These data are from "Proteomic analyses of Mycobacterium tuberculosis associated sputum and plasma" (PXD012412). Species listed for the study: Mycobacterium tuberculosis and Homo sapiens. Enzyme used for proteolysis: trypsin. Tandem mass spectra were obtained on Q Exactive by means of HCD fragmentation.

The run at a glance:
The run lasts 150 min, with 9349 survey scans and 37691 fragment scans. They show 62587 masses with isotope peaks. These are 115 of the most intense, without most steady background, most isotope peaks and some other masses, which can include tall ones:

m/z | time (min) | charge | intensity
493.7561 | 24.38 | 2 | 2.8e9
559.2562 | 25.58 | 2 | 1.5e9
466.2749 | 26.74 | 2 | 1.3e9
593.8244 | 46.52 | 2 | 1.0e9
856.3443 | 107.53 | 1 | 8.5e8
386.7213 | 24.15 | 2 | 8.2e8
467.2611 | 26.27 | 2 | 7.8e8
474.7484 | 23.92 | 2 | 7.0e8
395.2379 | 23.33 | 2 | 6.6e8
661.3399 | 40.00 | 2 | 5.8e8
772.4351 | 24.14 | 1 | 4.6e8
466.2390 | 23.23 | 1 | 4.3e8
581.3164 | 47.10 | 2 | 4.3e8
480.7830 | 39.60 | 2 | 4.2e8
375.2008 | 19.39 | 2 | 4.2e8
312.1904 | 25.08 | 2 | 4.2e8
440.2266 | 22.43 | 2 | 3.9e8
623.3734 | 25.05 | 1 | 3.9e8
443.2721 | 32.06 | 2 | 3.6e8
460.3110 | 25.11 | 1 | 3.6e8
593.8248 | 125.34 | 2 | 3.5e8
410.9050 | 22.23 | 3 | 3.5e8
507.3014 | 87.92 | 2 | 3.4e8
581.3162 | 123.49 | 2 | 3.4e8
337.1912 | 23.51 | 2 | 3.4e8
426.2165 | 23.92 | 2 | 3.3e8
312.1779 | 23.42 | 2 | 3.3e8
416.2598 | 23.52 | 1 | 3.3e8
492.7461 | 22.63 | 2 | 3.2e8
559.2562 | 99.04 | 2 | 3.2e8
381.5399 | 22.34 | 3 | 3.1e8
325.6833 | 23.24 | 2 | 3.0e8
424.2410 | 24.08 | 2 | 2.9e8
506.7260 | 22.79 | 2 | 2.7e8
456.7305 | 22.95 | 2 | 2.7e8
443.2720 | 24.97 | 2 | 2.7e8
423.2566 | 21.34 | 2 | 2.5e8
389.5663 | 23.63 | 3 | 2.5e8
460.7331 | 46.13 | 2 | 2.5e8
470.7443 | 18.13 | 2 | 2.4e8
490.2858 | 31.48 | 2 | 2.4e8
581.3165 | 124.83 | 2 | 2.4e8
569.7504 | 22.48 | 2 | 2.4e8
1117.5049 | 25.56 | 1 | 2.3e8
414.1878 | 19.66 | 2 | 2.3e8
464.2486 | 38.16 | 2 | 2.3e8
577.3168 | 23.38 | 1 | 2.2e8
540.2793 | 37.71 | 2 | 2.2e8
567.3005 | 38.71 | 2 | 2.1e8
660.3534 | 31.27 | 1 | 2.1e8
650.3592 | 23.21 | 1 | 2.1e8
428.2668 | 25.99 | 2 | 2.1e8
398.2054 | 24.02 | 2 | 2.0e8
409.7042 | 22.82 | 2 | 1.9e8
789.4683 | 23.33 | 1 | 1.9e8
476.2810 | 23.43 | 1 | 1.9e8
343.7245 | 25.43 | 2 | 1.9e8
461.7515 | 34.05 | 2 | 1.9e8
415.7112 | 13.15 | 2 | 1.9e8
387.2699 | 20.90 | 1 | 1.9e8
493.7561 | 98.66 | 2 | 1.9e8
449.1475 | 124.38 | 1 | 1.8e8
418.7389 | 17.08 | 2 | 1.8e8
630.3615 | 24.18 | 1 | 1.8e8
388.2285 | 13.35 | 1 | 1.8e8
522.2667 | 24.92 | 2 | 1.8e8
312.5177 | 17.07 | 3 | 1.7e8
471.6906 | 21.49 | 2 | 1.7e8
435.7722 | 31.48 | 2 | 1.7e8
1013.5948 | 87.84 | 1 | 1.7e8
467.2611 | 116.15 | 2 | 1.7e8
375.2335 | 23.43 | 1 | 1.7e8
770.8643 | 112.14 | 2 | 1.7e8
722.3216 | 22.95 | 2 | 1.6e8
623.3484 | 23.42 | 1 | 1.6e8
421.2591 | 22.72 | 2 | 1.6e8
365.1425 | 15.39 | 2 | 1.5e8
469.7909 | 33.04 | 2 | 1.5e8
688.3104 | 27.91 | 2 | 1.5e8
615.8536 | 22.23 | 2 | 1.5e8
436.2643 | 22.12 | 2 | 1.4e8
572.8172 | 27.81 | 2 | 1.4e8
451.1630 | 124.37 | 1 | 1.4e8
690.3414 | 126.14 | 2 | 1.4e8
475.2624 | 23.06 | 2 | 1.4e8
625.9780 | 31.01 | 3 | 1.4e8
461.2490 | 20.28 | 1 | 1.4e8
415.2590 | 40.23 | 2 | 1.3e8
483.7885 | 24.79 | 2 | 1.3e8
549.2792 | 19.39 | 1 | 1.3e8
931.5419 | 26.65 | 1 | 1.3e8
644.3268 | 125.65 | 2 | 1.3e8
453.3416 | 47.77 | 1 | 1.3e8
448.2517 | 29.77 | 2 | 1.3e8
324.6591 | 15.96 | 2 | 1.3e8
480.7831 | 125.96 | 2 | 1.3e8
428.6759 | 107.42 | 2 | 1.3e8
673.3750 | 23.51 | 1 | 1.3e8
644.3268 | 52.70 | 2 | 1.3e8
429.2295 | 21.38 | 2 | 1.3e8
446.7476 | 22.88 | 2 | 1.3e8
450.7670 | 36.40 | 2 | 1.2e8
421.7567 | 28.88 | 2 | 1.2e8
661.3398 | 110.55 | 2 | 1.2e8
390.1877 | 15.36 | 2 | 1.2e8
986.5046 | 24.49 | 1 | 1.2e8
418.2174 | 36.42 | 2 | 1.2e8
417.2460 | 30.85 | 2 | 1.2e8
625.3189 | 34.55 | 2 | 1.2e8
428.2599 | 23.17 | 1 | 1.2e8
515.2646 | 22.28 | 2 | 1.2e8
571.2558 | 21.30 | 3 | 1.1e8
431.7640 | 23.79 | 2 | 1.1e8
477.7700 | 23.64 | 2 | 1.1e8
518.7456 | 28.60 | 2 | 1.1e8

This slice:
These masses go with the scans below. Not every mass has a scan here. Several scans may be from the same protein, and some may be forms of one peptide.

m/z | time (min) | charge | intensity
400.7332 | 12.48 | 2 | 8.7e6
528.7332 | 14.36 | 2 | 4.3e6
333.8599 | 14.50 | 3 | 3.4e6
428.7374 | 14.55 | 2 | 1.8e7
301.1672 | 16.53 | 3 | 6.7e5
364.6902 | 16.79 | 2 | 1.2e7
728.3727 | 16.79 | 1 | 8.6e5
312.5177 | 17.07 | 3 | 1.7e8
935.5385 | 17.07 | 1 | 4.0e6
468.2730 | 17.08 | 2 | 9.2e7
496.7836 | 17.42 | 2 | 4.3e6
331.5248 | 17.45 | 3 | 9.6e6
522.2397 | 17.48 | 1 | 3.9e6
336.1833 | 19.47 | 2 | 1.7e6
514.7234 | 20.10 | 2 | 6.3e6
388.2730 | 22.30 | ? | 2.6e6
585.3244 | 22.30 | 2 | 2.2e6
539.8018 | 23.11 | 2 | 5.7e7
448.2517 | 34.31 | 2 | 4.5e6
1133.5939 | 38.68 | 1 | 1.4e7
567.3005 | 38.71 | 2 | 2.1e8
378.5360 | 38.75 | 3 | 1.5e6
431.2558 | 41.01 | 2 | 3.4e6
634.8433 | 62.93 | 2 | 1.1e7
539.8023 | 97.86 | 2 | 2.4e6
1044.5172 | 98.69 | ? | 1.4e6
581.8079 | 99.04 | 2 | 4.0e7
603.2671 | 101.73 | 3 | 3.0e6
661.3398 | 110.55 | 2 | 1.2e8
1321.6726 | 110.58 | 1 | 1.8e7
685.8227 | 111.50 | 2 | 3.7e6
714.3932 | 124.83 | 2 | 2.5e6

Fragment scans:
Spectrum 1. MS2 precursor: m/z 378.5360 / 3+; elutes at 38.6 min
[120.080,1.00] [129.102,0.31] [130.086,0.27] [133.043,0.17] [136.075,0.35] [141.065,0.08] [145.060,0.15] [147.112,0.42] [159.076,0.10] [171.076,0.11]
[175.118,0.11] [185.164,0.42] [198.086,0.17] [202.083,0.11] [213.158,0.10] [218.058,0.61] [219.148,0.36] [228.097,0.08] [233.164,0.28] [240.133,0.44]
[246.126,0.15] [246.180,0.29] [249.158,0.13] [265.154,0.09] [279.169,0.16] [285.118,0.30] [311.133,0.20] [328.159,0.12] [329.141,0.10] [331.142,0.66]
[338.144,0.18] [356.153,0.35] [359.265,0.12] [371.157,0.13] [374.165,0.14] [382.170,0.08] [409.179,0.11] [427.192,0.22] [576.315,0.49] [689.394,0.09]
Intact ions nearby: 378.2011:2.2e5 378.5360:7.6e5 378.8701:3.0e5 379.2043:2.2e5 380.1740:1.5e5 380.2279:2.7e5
Ranked matches: {"SGGTAALGC[Carbamidomethyl]LVK": "99%"}
Ions assigned:
| m/z | ion |
|---|---|
| 129.10 | y1-H2O+ |
| 130.09 | y1-NH3+ |
| 133.04 | imm(C(cam)) |
| 145.06 | b2+ |
| 147.11 | y1+ |
| 202.08 | b3+ |
| 246.18 | y2+ |
| 285.12 | b4-H2O+ |
| 331.14 | internal LGC[Carbamidomethyl] |
| 356.15 | b5-H2O+ |
| 359.27 | y3+ |
| 374.17 | b5+ |
| 427.19 | b6-H2O+ |
| 576.32 | y5+ |
| 689.39 | y6+ |

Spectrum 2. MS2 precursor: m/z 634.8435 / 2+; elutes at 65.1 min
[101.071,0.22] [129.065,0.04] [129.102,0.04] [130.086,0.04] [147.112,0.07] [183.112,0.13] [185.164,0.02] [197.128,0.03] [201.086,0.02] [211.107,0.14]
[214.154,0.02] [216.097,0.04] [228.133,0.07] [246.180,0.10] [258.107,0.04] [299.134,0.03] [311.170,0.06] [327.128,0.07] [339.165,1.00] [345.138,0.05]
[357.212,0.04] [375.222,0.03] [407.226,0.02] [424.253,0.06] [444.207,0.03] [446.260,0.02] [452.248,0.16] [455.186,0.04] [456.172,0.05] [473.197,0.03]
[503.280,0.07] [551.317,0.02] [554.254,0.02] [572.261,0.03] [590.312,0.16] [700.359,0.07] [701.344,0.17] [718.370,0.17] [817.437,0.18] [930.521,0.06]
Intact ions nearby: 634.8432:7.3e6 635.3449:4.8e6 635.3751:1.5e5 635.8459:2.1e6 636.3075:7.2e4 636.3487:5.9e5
Ranked matches: unassigned

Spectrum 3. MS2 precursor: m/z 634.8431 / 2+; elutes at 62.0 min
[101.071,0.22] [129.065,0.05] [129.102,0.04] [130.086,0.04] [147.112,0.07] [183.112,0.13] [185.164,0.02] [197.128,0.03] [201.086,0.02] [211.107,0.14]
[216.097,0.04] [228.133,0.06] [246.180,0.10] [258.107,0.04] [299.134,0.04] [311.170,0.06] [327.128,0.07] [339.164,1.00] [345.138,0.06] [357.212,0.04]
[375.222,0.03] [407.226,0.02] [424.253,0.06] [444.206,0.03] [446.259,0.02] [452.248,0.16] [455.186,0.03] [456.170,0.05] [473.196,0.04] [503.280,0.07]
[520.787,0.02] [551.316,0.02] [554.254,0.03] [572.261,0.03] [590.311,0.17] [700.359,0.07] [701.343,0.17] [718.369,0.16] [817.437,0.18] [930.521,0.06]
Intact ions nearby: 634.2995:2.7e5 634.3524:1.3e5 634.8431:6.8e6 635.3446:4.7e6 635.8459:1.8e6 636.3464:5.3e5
Ranked matches: unassigned

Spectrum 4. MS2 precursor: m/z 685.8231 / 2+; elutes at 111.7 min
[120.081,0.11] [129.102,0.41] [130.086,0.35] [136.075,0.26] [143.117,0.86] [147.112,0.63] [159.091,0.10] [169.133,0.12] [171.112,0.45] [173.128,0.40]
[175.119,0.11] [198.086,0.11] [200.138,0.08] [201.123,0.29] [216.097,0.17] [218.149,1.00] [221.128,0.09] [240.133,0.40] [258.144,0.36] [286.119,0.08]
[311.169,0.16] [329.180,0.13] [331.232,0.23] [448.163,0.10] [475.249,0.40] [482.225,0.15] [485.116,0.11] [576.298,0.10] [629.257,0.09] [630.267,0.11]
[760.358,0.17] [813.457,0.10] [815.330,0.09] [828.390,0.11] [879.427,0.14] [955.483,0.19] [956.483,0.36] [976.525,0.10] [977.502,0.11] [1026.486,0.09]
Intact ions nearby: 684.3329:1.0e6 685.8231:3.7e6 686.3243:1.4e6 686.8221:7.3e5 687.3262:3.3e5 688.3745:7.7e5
Ranked matches: {"GISLANWM[Oxidation]C[Trioxidation]LAK": "80%", "GISALNWM[Oxidation]C[Trioxidation]LAK": "5%"}
Two adjacent residues could be the other way round.
Ions assigned, assuming the first:
| m/z | ion |
|---|---|
| 129.10 | y1-H2O+ |
| 130.09 | y1-NH3+ |
| 143.12 | a2+ |
| 147.11 | y1+ |
| 159.09 | imm(W) |
| 171.11 | b2+ |
| 200.14 | y2-H2O+ |
| 201.12 | y2-NH3+ |
| 218.15 | y2+ |
| 240.13 | b3-H2O+ |
| 258.14 | b3+ |
| 331.23 | y3+ |
| 448.16 | internal NWM[Oxidation] |
| 482.23 | y4+ |
| 485.12 | internal WM[Oxidation]C[Trioxidation] |
| 629.26 | y5+ |

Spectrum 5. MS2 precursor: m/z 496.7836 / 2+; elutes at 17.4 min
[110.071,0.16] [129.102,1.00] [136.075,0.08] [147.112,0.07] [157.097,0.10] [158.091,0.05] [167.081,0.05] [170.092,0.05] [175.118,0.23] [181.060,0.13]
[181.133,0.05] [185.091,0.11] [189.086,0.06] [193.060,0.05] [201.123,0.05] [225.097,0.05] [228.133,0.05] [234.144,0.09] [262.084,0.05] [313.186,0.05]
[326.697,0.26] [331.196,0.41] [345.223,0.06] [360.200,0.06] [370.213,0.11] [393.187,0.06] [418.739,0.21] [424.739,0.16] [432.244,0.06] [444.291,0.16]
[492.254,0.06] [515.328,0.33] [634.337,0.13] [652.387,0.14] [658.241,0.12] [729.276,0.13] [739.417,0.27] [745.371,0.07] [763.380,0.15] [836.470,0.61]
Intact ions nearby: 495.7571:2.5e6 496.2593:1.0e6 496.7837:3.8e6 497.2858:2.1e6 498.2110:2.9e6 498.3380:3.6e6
Ranked matches: {"[Carbamidomethyl]-VPSHAVVAR": "90%"}
Ions assigned:
| m/z | ion |
|---|---|
| 110.07 | imm(H) |
| 129.10 | a1+ |
| 157.10 | b1+ |
| 158.09 | y1-NH3+ |
| 167.08 | internal PS-H2O |
| 175.12 | y1+ |
| 185.09 | internal PS |
| 225.10 | internal SH |
| 313.19 | a3+ |
| 326.70 | y6++ |
| 345.22 | y3+ |
| 370.21 | y7++ |
| 393.19 | internal PSHA |
| 418.74 | y8++ |
| 444.29 | y4+ |
| 492.25 | internal PSHAV |
| 515.33 | y5+ |
| 652.39 | y6+ |
| 739.42 | y7+ |
| 836.47 | y8+ |

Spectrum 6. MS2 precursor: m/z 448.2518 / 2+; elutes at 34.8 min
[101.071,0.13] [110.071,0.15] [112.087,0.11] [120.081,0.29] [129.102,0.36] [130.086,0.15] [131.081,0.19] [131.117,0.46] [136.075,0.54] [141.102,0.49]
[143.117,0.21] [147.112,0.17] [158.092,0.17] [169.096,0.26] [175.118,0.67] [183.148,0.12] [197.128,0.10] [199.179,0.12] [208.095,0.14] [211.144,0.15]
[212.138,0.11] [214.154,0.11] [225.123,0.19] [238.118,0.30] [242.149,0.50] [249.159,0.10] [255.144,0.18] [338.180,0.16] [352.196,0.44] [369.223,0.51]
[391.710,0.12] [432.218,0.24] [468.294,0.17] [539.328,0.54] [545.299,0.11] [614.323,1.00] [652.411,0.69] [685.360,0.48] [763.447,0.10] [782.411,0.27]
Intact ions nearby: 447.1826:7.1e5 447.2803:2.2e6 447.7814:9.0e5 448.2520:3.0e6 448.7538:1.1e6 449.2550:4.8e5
Ranked matches: {"LAENVPPR": "95%"}
Ions assigned:
| m/z | ion |
|---|---|
| 112.09 | imm(R-NH3) |
| 158.09 | y1-NH3+ |
| 175.12 | y1+ |
| 255.14 | y2-NH3+ |
| 352.20 | y3-NH3+ |
| 369.22 | y3+ |
| 391.71 | y7++ |
| 468.29 | y4+ |
| 782.41 | y7+ |

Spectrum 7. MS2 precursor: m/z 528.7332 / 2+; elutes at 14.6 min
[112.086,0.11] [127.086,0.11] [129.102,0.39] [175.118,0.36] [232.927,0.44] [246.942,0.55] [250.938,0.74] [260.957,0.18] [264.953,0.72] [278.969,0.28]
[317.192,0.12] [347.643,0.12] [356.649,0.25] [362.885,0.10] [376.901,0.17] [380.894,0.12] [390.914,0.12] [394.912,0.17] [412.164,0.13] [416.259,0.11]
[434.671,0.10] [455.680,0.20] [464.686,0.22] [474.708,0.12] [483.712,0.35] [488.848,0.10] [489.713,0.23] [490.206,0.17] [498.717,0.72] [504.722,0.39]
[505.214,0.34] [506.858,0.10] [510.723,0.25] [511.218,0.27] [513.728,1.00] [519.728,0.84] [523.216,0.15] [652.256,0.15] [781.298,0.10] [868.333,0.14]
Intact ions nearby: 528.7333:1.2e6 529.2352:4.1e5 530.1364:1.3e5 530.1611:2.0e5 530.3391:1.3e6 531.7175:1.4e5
Ranked matches: {"KSEEEVAAR with a calcium ion in place of two protons (+37.947 Da); the site is not settled": "90%"}
Ions assigned:
| m/z | ion |
|---|---|
| 112.09 | imm(R-NH3) |
| 175.12 | y1+ |
| 317.19 | y3+ |
| 347.64 | y6-H2O++ |
| 356.65 | y6++ |
| 412.16 | y7-H2O++ |
| 416.26 | y4+ |
| 455.68 | y8-H2O++ |
| 464.69 | y8++ |
| 519.73 | prec-H2O++ |

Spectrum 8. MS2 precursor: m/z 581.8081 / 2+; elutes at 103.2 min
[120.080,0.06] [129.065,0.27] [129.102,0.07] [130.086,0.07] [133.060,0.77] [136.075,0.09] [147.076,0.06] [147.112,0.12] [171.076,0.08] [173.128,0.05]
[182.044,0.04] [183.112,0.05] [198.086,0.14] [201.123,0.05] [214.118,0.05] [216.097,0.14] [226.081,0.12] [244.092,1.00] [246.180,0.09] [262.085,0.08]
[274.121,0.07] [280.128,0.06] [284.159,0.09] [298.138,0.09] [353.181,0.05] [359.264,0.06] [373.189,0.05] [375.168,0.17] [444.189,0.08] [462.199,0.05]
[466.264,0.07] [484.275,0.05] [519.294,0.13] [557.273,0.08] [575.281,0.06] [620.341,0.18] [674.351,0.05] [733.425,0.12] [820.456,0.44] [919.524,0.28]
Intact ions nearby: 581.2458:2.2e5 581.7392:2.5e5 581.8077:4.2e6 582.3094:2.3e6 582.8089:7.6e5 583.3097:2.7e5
Ranked matches: {"N[Deamidated]QVSLTC[Carbamidomethyl]LVK": "80%", "NQ[Deamidated]VSLTC[Carbamidomethyl]LVK": "20%"}
The peaks do not settle the modification site.
Ions assigned, assuming the first:
| m/z | ion |
|---|---|
| 129.10 | y1-H2O+ |
| 130.09 | y1-NH3+ |
| 147.11 | y1+ |
| 173.13 | internal SL-CO |
| 183.11 | internal SL-H2O |
| 201.12 | internal SL |
| 216.10 | a2+ |
| 226.08 | b2-H2O+ |
| 244.09 | b2+ |
| 246.18 | y2+ |
| 262.09 | internal TC[Carbamidomethyl] |
| 274.12 | internal C[Carbamidomethyl]L |
| 359.26 | y3+ |
| 373.19 | internal C[Carbamidomethyl]LV |
| 375.17 | internal LTC[Carbamidomethyl] |
| 462.20 | internal SLTC[Carbamidomethyl] |
| 519.29 | y4+ |
| 620.34 | y5+ |
| 733.43 | y6+ |
| 820.46 | y7+ |
| 919.52 | y8+ |

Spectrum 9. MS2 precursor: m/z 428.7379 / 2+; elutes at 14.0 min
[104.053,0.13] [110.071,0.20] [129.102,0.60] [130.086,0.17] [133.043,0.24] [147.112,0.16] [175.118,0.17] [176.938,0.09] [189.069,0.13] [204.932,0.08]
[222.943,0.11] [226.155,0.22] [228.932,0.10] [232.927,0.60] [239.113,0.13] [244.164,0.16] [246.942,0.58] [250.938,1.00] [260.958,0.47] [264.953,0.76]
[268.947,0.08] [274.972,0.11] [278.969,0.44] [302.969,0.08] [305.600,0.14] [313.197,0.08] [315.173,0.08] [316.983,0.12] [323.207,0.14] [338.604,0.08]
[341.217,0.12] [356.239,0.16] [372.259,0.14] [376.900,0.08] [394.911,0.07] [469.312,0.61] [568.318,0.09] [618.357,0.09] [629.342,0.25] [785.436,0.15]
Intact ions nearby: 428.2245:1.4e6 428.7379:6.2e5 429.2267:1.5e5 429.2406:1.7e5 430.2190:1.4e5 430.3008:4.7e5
Ranked matches: {"AGVC[Carbamidomethyl]PPKK": "98%"}
Ions assigned:
| m/z | ion |
|---|---|
| 129.10 | y1-H2O+ |
| 130.09 | y1-NH3+ |
| 133.04 | imm(C(cam)) |
| 147.11 | y1+ |
| 315.17 | y5++ |
| 372.26 | y3+ |
| 469.31 | y4+ |
| 629.34 | y5+ |
| 785.44 | y7+ |

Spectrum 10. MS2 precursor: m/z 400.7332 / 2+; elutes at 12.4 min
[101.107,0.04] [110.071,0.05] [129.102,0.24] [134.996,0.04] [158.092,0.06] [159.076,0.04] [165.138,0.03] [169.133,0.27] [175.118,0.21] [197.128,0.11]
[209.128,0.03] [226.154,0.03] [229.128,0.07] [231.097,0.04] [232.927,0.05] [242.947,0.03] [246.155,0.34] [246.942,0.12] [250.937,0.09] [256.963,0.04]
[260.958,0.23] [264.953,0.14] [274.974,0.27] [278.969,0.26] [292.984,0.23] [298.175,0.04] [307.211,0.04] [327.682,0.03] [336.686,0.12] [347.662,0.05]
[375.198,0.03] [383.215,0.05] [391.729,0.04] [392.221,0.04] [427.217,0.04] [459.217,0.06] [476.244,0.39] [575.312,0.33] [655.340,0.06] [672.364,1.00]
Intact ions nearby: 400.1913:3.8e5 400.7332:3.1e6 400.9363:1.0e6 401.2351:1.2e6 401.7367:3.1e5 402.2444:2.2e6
Ranked matches: {"KPVTEAR": "99%"}
Ions assigned:
| m/z | ion |
|---|---|
| 101.11 | a1+ |
| 158.09 | y1-NH3+ |
| 169.13 | internal PV-CO |
| 175.12 | y1+ |
| 197.13 | internal PV |
| 209.13 | b2-NH3+ |
| 226.15 | b2+ |
| 229.13 | y2-NH3+ |
| 231.10 | internal TE |
| 246.16 | y2+ |
| 298.18 | internal PVT |
| 307.21 | b3-H2O+ |
| 327.68 | y6-H2O++ |
| 336.69 | y6++ |
| 375.20 | y3+ |
| 391.73 | prec-H2O++ |
| 392.22 | prec-NH3++ |
| 427.22 | internal PVTE |
| 459.22 | y4-NH3+ |
| 476.24 | y4+ |
| 575.31 | y5+ |
| 655.34 | y6-NH3+ |
| 672.36 | y6+ |

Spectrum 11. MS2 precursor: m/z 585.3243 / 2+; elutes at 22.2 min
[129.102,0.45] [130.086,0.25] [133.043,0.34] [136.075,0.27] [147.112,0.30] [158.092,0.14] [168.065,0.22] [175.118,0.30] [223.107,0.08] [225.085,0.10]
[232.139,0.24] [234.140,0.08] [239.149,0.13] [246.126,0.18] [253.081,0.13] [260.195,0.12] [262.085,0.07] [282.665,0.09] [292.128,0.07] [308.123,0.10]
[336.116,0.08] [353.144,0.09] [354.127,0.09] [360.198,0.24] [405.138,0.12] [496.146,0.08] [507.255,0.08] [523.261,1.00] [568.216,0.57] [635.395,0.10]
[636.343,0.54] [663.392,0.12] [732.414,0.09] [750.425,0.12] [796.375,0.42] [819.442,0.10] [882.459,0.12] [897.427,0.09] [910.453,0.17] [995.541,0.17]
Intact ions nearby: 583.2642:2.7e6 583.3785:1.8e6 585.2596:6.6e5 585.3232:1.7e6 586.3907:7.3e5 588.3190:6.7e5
Ranked matches: {"[Carbamidomethyl]-VRGPPVSC[Carbamidomethyl]IK": "45%"}
Ions assigned:
| m/z | ion |
|---|---|
| 129.10 | a1+ |
| 130.09 | y1-NH3+ |
| 133.04 | imm(C(cam)) |
| 147.11 | y1+ |
| 260.20 | y2+ |
| 282.67 | b5++ |
| 507.26 | y4+ |
| 635.40 | a6+ |
| 663.39 | b6+ |
| 732.41 | b7-H2O+ |
| 750.43 | b7+ |
| 882.46 | a8+ |
| 910.45 | b8+ |
| 995.54 | y9-H2O+ |

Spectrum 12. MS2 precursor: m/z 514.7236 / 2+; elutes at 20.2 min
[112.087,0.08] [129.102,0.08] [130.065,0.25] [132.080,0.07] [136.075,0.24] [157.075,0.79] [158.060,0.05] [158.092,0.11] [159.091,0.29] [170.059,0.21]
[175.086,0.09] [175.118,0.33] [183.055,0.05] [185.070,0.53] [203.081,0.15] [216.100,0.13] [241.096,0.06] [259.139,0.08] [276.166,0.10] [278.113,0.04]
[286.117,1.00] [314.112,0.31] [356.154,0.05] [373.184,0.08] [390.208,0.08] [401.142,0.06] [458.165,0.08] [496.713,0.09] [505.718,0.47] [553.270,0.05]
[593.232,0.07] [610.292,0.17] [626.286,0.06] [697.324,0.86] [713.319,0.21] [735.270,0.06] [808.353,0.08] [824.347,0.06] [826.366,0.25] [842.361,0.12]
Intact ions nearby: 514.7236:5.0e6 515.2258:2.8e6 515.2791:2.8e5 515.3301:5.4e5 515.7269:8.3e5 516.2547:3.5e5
Ranked matches: {"W[Oxidation]ESGYNTR": "75%"}
Ions assigned:
| m/z | ion |
|---|---|
| 112.09 | imm(R-NH3) |
| 136.08 | imm(Y) |
| 158.09 | y1-NH3+ |
| 159.09 | imm(W) |
| 175.09 | a1+ |
| 175.12 | y1+ |
| 259.14 | y2-NH3+ |
| 276.17 | y2+ |
| 278.11 | internal YN |
| 314.11 | b2-H2O+ |
| 373.18 | y3-NH3+ |
| 390.21 | y3+ |
| 401.14 | b3-H2O+ |
| 458.17 | b4-H2O+ |
| 505.72 | prec-H2O++ |
| 553.27 | y4+ |
| 610.29 | y5+ |
| 697.32 | y6+ |
| 735.27 | b6-H2O+ |
| 808.35 | y7-H2O+ |
| 826.37 | y7+ |

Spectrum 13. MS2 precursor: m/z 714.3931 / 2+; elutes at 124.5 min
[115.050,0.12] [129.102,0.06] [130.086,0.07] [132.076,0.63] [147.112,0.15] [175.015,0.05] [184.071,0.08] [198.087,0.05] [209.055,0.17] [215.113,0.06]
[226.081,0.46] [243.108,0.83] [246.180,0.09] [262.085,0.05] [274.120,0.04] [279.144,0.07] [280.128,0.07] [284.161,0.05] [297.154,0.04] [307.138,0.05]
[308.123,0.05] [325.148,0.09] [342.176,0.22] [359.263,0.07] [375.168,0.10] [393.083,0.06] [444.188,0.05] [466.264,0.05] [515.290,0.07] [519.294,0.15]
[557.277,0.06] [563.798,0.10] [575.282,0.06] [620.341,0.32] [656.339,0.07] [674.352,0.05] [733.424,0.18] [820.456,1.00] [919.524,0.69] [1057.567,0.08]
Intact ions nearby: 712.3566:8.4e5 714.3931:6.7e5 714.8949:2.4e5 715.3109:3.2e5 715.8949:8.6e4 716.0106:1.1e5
Ranked matches: {"[Carbamyl]-AQVSLNVLNDLAK": "35%"}
Ions assigned:
| m/z | ion |
|---|---|
| 115.05 | b1+ |
| 129.10 | y1-H2O+ |
| 130.09 | y1-NH3+ |
| 147.11 | y1+ |
| 215.11 | a2+ |
| 226.08 | b2-NH3+ |
| 243.11 | b2+ |
| 325.15 | b3-NH3+ |
| 342.18 | b3+ |
| 656.34 | b6+ |

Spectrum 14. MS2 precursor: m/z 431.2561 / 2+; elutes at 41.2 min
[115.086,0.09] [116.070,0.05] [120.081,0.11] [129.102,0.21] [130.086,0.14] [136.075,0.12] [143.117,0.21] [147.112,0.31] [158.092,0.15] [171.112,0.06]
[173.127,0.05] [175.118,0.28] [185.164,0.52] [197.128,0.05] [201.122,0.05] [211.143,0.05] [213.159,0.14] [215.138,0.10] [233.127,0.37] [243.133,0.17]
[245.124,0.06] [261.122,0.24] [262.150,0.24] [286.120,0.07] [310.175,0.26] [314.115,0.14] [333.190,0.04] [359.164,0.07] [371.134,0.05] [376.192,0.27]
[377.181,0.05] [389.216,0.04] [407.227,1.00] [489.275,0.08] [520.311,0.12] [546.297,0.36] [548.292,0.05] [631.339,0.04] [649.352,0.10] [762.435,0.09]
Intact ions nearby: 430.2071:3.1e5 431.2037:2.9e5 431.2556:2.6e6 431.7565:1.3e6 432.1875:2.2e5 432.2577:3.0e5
Ranked matches: {"VLEIPYK": "99%"}
Ions assigned:
| m/z | ion |
|---|---|
| 129.10 | y1-H2O+ |
| 130.09 | y1-NH3+ |
| 136.08 | imm(Y) |
| 147.11 | y1+ |
| 185.16 | a2+ |
| 211.14 | internal IP |
| 213.16 | b2+ |
| 215.14 | internal LE-CO |
| 233.13 | internal PY-CO |
| 243.13 | internal LE |
| 261.12 | internal PY |
| 310.18 | y2+ |
| 389.22 | y3-H2O+ |
| 407.23 | y3+ |
| 520.31 | y4+ |
| 631.34 | y5-H2O+ |
| 649.35 | y5+ |
| 762.44 | y6+ |

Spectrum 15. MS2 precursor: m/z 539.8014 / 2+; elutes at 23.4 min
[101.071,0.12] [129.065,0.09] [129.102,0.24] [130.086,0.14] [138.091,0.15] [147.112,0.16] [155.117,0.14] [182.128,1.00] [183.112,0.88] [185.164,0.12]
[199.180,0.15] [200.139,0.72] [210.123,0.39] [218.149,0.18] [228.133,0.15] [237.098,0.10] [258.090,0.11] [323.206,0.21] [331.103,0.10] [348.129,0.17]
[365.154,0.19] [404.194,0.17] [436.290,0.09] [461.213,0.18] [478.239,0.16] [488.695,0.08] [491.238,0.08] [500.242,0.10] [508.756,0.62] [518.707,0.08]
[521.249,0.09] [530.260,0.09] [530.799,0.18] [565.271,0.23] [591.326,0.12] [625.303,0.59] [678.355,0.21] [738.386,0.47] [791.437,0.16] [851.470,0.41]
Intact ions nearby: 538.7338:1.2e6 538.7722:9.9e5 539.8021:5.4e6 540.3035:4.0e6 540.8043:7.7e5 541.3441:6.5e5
Ranked matches: {"NLLYLM[Oxidation]PAK": "50%"}
Ions assigned:
| m/z | ion |
|---|---|
| 129.10 | y1-H2O+ |
| 130.09 | y1-NH3+ |
| 147.11 | y1+ |
| 200.14 | a2+ |
| 210.12 | b2-H2O+ |
| 218.15 | y2+ |
| 228.13 | b2+ |
| 323.21 | b3-H2O+ |
| 530.80 | prec-H2O++ |
| 738.39 | y6+ |
| 851.47 | y7+ |

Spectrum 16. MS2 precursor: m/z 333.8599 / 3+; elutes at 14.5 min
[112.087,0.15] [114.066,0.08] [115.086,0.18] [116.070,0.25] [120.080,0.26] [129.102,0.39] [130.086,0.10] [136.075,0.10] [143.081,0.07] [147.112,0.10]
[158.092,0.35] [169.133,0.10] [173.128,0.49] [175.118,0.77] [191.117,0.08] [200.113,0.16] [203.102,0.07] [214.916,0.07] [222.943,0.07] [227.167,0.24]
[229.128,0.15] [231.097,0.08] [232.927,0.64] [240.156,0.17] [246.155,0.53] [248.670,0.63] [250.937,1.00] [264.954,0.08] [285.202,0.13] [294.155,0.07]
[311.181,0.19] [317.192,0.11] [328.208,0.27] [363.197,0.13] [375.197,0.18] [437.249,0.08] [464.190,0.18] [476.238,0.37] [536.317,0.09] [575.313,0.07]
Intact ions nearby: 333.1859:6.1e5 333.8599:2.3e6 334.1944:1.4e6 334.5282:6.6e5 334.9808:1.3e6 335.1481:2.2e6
Relative to scan 10, this peptide measures about 199.11 Da heavier. Shared peaks include scan 10's y1+, y2+, y3+ and y5+.
Ranked matches: {"[Carbamyl]-RKPVTEAR": "80%", "RK[Carbamyl]PVTEAR": "5%"}
The peaks do not settle the modification site.
Ions assigned, assuming the first:
| m/z | ion |
|---|---|
| 112.09 | imm(R-NH3) |
| 158.09 | y1-NH3+ |
| 175.12 | y1+ |
| 200.11 | b1+ |
| 229.13 | y2-NH3+ |
| 246.16 | y2+ |
| 311.18 | b2-NH3+ |
| 328.21 | b2+ |
| 375.20 | y3+ |
| 575.31 | y5+ |

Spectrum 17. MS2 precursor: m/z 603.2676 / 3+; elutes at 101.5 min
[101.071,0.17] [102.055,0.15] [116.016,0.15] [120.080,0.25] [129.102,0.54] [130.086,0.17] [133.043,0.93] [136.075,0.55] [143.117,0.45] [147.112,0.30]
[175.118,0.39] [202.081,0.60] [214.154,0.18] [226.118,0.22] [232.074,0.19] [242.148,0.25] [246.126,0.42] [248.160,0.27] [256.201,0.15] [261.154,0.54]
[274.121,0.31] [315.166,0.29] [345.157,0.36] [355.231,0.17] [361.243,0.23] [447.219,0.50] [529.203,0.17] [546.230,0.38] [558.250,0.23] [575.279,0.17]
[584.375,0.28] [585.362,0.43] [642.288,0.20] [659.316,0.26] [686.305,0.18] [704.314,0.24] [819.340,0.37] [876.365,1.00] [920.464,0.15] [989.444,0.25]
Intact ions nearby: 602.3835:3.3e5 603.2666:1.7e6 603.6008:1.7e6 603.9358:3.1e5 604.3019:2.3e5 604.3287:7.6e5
Ranked matches: {"SNLC[Carbamidomethyl]ALC[Carbamidomethyl]IGDEQGENK": "99%"}
Ions assigned:
| m/z | ion |
|---|---|
| 101.07 | imm(Q) |
| 102.06 | imm(E) |
| 129.10 | y1-H2O+ |
| 130.09 | y1-NH3+ |
| 133.04 | imm(C(cam)) |
| 147.11 | y1+ |
| 202.08 | b2+ |
| 232.07 | internal C[Carbamidomethyl]A |
| 246.13 | internal LC[Carbamidomethyl]-CO |
| 261.15 | y2+ |
| 274.12 | internal LC[Carbamidomethyl] |
| 315.17 | b3+ |
| 345.16 | internal LC[Carbamidomethyl]A |
| 447.22 | y4+ |
| 529.20 | b5-NH3+ |
| 546.23 | b5+ |
| 558.25 | y5-NH3+ |
| 575.28 | y5+ |
| 642.29 | b6-NH3+ |
| 659.32 | b6+ |
| 686.31 | y6-H2O+ |
| 704.31 | y6+ |
| 819.34 | b7+ |
| 876.37 | y8+ |
| 989.44 | b9+ |

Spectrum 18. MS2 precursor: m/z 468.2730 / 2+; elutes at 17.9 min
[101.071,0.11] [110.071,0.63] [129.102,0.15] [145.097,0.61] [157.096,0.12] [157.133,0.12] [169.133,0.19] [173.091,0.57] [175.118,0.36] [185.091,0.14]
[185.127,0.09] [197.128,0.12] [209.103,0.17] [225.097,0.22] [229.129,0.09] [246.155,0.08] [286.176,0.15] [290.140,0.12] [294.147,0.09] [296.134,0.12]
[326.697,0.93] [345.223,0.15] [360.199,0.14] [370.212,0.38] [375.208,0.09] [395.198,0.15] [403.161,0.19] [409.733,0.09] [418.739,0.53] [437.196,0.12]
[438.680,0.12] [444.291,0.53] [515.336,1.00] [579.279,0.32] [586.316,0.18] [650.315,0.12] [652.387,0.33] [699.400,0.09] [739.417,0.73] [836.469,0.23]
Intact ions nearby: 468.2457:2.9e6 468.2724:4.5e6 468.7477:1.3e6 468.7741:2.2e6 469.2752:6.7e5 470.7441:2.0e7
Relative to scan 5, this peptide measures about 57.02 Da lighter. Shared peaks include scan 5's y3+, y4+, y6+, y6++, y7+, y7++, y8+ and y8++.
Ranked matches: {"VPSHAVVAR": "99%"}
Ions assigned:
| m/z | ion |
|---|---|
| 110.07 | imm(H) |
| 157.10 | internal PS-CO |
| 169.13 | a2+ |
| 175.12 | y1+ |
| 185.09 | internal PS |
| 197.13 | b2+ |
| 209.10 | internal HA |
| 225.10 | internal SH |
| 229.13 | y2-NH3+ |
| 246.16 | y2+ |
| 296.13 | internal SHA |
| 326.70 | y6++ |
| 345.22 | y3+ |
| 370.21 | y7++ |
| 409.73 | y8-H2O++ |
| 418.74 | y8++ |
| 444.29 | y4+ |
| 652.39 | y6+ |
| 739.42 | y7+ |
| 836.47 | y8+ |

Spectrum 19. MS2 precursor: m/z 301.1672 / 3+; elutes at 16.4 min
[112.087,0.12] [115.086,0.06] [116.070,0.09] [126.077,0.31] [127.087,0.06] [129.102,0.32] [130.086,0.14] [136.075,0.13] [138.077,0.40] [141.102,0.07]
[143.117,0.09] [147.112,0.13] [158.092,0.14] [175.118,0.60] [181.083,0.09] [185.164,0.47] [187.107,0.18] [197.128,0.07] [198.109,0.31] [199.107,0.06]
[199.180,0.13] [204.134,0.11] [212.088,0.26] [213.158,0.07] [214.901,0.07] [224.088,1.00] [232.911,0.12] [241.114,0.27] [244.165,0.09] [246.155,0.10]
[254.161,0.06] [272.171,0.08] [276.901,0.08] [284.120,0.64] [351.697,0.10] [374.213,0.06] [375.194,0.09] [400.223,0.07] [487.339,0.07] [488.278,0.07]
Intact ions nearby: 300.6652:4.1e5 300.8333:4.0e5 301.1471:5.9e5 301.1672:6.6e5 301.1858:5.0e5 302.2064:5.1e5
Ranked matches: {"TPEEIRR picked at isotope +1": "35%", "TPERELR picked at isotope +1": "15%"}
The fragments do not clearly separate these candidates.
Ions assigned, assuming the first:
| m/z | ion |
|---|---|
| 112.09 | imm(R-NH3) |
| 158.09 | y1-NH3+ |
| 175.12 | y1+ |
| 199.11 | b2+ |
| 351.70 | y5++ |
| 400.22 | y6++ |

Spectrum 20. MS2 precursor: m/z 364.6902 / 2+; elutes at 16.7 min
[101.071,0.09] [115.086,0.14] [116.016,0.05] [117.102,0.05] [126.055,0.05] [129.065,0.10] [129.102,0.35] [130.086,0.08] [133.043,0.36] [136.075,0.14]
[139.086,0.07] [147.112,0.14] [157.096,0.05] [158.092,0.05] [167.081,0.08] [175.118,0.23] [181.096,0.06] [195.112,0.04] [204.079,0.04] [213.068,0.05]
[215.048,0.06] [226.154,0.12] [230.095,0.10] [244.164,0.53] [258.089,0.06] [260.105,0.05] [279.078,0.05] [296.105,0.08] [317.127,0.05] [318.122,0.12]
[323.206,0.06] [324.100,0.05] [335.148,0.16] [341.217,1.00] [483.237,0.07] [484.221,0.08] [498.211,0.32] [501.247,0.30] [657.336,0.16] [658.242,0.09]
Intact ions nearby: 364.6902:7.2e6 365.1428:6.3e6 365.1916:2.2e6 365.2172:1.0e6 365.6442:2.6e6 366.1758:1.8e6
Relative to scan 9, this peptide measures about 128.10 Da lighter. Shared peaks include scan 9's y1+. Moved by the same mass: that scan's y3+ to 244.16 (y2+ here), y4+ to 341.22 (y3+ here), y5+ to 501.25 (y4+ here), y7+ to 657.34 (y6+ here).
Ranked matches: {"AGVC[Carbamidomethyl]PPK": "99%"}
Ions assigned:
| m/z | ion |
|---|---|
| 101.07 | a2+ |
| 129.07 | b2+ |
| 129.10 | y1-H2O+ |
| 130.09 | y1-NH3+ |
| 133.04 | imm(C(cam)) |
| 147.11 | y1+ |
| 157.10 | internal GV |
| 195.11 | internal PP |
| 226.15 | y2-H2O+ |
| 230.10 | internal C[Carbamidomethyl]P-CO |
| 244.16 | y2+ |
| 258.09 | internal C[Carbamidomethyl]P |
| 260.11 | internal VC[Carbamidomethyl] |
| 317.13 | internal GVC[Carbamidomethyl] |
| 323.21 | y3-H2O+ |
| 341.22 | y3+ |
| 483.24 | y4-H2O+ |
| 484.22 | y4-NH3+ |
| 501.25 | y4+ |
| 657.34 | y6+ |

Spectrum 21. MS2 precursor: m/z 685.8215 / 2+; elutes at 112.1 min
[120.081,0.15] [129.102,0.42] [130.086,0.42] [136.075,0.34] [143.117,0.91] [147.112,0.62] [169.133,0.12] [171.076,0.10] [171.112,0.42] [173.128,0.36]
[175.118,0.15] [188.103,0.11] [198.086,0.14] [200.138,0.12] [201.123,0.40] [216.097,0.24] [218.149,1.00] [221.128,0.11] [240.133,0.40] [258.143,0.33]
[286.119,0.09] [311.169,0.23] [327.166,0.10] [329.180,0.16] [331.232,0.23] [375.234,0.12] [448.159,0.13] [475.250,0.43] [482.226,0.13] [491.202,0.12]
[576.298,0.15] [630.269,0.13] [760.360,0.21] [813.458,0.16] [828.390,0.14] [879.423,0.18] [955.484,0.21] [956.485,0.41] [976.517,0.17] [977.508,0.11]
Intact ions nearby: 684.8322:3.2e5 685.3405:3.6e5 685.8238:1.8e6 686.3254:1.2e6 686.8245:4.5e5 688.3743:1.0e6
Ranked matches: {"GISLANWM[Oxidation]C[Trioxidation]LAK": "65%", "GISLANW[Oxidation]MC[Trioxidation]LAK": "20%"}
The peaks do not settle the modification site.
Ions assigned, assuming the first:
| m/z | ion |
|---|---|
| 129.10 | y1-H2O+ |
| 130.09 | y1-NH3+ |
| 143.12 | a2+ |
| 147.11 | y1+ |
| 171.11 | b2+ |
| 200.14 | y2-H2O+ |
| 201.12 | y2-NH3+ |
| 218.15 | y2+ |
| 240.13 | b3-H2O+ |
| 258.14 | b3+ |
| 331.23 | y3+ |
| 448.16 | internal NWM[Oxidation] |
| 482.23 | y4+ |

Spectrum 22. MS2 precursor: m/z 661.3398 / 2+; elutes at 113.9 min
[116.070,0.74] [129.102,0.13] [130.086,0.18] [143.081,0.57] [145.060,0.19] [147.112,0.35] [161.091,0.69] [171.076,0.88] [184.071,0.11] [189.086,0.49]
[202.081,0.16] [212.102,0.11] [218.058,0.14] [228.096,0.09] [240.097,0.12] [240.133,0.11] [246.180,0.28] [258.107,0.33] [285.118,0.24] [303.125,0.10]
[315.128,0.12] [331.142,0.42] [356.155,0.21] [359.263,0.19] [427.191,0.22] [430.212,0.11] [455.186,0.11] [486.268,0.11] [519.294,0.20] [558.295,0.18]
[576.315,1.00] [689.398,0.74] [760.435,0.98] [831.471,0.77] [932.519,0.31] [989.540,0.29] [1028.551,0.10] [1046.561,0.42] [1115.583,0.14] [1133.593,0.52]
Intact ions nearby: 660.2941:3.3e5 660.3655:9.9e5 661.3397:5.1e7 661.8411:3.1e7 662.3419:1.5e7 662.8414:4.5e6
Relative to scan 1, this peptide measures about 188.08 Da heavier. The peaks in common include that scan's y1+, y2+, y3+, y5+ and y6+.
Ranked matches: {"STSGGTAALGC[Carbamidomethyl]LVK": "99%"}
Ions assigned:
| m/z | ion |
|---|---|
| 129.10 | y1-H2O+ |
| 130.09 | y1-NH3+ |
| 143.08 | internal AA |
| 145.06 | internal SG |
| 147.11 | y1+ |
| 161.09 | a2+ |
| 171.08 | b2-H2O+ |
| 184.07 | internal SGG-H2O |
| 189.09 | b2+ |
| 202.08 | internal SGG |
| 218.06 | internal GC[Carbamidomethyl] |
| 246.18 | y2+ |
| 258.11 | b3-H2O+ |
| 315.13 | b4-H2O+ |
| 331.14 | internal LGC[Carbamidomethyl] |
| 359.26 | y3+ |
| 430.21 | internal GC[Carbamidomethyl]LV |
| 486.27 | y10-H2O++ |
| 519.29 | y4+ |
| 558.30 | y12-H2O++ |
| 576.32 | y5+ |
| 689.40 | y6+ |
| 760.44 | y7+ |
| 831.47 | y8+ |
| 932.52 | y9+ |
| 989.54 | y10+ |
| 1028.55 | y11-H2O+ |
| 1046.56 | y11+ |
| 1115.58 | y12-H2O+ |
| 1133.59 | y12+ |

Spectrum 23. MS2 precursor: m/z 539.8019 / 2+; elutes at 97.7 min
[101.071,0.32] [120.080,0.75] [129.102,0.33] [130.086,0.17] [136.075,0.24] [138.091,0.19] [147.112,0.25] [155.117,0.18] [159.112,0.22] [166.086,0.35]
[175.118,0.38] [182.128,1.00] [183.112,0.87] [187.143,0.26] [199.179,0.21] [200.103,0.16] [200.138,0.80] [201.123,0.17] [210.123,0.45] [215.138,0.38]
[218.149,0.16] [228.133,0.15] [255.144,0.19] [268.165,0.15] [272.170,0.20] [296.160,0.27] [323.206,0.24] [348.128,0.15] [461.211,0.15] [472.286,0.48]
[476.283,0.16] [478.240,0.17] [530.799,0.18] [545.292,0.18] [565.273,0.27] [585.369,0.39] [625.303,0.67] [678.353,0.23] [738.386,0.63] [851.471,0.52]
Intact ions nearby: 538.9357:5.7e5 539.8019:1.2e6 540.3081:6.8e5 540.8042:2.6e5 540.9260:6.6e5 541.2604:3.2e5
Ranked matches: {"NLLYLM[Oxidation]PAK": "40%"}
Ions assigned:
| m/z | ion |
|---|---|
| 129.10 | y1-H2O+ |
| 130.09 | y1-NH3+ |
| 136.08 | imm(Y) |
| 147.11 | y1+ |
| 200.14 | a2+ |
| 201.12 | y2-NH3+ |
| 210.12 | b2-H2O+ |
| 218.15 | y2+ |
| 228.13 | b2+ |
| 323.21 | b3-H2O+ |
| 530.80 | prec-H2O++ |
| 738.39 | y6+ |
| 851.47 | y7+ |

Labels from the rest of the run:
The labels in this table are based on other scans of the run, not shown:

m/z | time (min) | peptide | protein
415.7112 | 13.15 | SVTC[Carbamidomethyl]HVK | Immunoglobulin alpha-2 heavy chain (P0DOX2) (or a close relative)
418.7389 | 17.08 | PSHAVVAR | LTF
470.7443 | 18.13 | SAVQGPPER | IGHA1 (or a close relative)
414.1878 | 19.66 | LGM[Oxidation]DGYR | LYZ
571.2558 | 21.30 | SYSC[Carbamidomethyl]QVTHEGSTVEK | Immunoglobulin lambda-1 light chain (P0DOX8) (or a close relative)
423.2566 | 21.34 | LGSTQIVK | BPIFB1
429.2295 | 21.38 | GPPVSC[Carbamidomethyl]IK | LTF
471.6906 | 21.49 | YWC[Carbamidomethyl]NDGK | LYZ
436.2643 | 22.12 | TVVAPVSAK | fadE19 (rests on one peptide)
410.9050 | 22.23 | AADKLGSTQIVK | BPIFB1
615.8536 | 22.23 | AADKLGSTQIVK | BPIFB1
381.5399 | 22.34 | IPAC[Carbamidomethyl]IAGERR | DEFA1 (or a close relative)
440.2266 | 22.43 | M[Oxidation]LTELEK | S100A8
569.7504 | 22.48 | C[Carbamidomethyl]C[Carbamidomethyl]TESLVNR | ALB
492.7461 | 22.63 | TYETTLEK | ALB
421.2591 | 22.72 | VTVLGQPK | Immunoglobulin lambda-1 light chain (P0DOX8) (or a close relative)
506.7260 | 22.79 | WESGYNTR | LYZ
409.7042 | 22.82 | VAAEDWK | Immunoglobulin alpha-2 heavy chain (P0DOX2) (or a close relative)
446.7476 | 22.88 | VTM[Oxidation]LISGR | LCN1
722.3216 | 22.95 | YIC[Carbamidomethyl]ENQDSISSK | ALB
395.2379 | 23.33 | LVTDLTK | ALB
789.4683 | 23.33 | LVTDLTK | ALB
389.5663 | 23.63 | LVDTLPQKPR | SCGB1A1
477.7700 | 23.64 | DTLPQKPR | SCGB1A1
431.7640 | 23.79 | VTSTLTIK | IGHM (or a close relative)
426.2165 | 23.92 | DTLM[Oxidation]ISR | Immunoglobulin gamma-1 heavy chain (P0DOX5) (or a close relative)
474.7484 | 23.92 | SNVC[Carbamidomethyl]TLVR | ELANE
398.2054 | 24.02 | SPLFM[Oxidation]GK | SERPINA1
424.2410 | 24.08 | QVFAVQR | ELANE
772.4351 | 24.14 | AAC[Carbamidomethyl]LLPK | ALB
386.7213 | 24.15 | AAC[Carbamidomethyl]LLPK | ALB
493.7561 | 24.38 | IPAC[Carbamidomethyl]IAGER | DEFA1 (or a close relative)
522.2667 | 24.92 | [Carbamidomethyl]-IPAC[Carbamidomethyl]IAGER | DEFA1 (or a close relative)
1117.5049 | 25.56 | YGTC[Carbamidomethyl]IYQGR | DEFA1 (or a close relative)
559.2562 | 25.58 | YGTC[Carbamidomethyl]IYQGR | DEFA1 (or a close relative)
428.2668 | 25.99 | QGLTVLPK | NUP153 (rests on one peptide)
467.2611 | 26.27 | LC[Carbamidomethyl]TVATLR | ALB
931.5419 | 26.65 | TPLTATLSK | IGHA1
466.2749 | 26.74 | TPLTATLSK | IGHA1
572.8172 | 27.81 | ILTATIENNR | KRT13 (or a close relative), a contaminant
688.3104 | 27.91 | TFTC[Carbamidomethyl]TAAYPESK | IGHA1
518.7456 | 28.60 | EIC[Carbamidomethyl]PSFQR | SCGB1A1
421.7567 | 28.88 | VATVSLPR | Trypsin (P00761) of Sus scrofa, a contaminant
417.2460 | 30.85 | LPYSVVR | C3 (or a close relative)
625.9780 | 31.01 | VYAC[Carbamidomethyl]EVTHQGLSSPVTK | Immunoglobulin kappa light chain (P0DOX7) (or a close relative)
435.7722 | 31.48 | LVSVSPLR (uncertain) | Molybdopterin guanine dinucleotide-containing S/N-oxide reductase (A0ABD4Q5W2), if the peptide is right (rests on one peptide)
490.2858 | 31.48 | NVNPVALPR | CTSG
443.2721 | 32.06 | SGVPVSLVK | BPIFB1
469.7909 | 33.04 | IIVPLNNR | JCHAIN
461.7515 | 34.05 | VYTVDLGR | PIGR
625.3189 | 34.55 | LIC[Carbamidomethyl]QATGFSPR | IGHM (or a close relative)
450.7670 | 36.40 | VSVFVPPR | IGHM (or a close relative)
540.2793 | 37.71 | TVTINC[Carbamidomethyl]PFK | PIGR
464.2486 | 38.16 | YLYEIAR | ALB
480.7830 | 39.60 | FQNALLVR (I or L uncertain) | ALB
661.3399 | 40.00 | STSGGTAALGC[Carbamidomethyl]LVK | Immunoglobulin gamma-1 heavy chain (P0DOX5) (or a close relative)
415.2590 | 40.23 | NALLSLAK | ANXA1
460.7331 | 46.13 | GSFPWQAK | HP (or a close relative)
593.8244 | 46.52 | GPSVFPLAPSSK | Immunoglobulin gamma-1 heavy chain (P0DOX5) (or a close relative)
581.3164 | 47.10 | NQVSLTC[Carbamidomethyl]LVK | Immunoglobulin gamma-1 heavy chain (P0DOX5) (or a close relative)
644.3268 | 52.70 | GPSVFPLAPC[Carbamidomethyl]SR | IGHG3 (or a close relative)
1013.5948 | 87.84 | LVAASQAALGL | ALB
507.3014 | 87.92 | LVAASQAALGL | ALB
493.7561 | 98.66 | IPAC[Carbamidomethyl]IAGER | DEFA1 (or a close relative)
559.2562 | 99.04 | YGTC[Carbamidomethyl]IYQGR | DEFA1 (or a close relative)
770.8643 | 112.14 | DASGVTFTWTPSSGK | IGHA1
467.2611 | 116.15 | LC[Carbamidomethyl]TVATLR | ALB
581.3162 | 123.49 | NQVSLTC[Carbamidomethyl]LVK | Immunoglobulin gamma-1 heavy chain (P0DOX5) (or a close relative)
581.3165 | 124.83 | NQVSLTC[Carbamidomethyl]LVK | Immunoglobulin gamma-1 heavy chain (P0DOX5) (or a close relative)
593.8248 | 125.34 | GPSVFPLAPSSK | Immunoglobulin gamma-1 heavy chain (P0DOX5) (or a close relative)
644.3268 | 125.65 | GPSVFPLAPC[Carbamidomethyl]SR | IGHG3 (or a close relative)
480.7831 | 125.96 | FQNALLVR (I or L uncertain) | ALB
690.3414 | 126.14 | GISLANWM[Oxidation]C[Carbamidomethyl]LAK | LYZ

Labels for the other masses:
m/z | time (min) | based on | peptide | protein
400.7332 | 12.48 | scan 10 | KPVTEAR | LTF
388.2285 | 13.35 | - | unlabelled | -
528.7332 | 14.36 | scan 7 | KSEEEVAAR with a calcium ion in place of two protons (+37.947 Da); the site is not settled | LTF
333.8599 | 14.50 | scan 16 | [Carbamyl]-RKPVTEAR (site uncertain) | LTF
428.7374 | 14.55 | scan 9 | AGVC[Carbamidomethyl]PPKK | SLPI
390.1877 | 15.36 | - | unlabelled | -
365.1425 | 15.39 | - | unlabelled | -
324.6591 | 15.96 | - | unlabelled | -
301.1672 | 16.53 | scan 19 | TPEEIRR picked at isotope +1 (only a guess) | -
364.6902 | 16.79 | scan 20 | AGVC[Carbamidomethyl]PPK | SLPI
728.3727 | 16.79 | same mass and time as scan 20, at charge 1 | AGVC[Carbamidomethyl]PPK | SLPI
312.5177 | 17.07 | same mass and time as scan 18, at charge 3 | VPSHAVVAR | LTF
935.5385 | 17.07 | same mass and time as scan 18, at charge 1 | VPSHAVVAR | LTF
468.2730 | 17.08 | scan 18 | VPSHAVVAR | LTF
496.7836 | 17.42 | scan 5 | [Carbamidomethyl]-VPSHAVVAR | LTF
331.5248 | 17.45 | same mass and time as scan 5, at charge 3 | [Carbamidomethyl]-VPSHAVVAR | LTF
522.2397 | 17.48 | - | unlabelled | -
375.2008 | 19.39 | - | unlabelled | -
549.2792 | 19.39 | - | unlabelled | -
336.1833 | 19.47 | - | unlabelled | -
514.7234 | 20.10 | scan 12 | W[Oxidation]ESGYNTR (uncertain) | LYZ, if the peptide is right
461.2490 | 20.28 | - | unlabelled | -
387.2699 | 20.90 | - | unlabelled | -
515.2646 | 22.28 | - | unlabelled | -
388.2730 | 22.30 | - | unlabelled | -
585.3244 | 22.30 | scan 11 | [Carbamidomethyl]-VRGPPVSC[Carbamidomethyl]IK (only a guess) | LTF, if the peptide is right
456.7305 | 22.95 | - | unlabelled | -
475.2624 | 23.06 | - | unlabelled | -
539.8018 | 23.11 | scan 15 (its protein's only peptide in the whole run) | NLLYLM[Oxidation]PAK (uncertain) | IL18R1, if the peptide is right (rests on one peptide)
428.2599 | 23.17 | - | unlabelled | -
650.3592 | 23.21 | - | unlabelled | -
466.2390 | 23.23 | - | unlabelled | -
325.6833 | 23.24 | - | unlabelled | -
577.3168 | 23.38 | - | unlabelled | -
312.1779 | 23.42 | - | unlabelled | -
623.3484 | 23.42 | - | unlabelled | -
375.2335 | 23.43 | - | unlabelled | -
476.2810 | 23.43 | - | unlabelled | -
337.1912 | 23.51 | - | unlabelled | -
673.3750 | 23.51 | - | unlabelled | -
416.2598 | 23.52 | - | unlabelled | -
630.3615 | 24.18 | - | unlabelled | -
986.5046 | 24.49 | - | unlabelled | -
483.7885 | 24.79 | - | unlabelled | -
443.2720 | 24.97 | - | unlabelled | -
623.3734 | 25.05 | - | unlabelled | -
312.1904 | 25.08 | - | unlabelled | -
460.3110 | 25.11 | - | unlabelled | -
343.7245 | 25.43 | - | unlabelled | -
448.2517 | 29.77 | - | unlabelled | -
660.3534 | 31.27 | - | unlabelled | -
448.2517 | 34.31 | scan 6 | LAENVPPR | TTN
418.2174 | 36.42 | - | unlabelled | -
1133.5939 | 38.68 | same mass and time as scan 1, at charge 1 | SGGTAALGC[Carbamidomethyl]LVK | Immunoglobulin gamma-1 heavy chain (P0DOX5) (or a close relative)
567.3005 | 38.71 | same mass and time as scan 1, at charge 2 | SGGTAALGC[Carbamidomethyl]LVK | Immunoglobulin gamma-1 heavy chain (P0DOX5) (or a close relative)
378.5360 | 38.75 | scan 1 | SGGTAALGC[Carbamidomethyl]LVK | Immunoglobulin gamma-1 heavy chain (P0DOX5) (or a close relative)
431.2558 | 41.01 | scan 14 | VLEIPYK | SERPINB3 (or a close relative)
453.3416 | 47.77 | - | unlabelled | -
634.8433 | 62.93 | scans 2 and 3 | unlabelled | -
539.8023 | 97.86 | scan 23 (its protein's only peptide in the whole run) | NLLYLM[Oxidation]PAK (only a guess) | IL18R1, if the peptide is right (rests on one peptide)
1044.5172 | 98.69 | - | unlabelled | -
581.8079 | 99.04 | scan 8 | N[Deamidated]QVSLTC[Carbamidomethyl]LVK (site uncertain) | Immunoglobulin gamma-1 heavy chain (P0DOX5) (or a close relative)
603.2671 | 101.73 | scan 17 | SNLC[Carbamidomethyl]ALC[Carbamidomethyl]IGDEQGENK | LTF
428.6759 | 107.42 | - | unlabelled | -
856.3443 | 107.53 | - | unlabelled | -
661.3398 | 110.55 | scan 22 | STSGGTAALGC[Carbamidomethyl]LVK | Immunoglobulin gamma-1 heavy chain (P0DOX5) (or a close relative)
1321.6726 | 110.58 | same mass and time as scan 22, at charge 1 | STSGGTAALGC[Carbamidomethyl]LVK | Immunoglobulin gamma-1 heavy chain (P0DOX5) (or a close relative)
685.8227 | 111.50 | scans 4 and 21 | GISLANWM[Oxidation]C[Trioxidation]LAK (uncertain) | LYZ, if the peptide is right
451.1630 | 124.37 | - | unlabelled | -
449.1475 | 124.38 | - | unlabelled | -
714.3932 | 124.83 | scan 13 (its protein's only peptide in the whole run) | [Carbamyl]-AQVSLNVLNDLAK (only a guess) | UTRN, if the peptide is right (rests on one peptide)

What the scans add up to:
- Scans 1, 8 and 22: 3 peptides of Immunoglobulin gamma-1 heavy chain (P0DOX5). These scans cover residues 136-149 and 363-372 of its 449 residues. Each could also come from a close relative.
- Scans 5, 7, 10, 16, 17 and 18: 5 peptides of Lactotransferrin (LTF, P02788). These scans cover residues 269-277, 352-360, 520-535 and 599-606 of its 710 residues. Scan 11 may belong here too.
- Scans 9 and 20: 2 peptides of Antileukoproteinase (SLPI, P03973). These scans cover residues 32-39 of its 132 residues.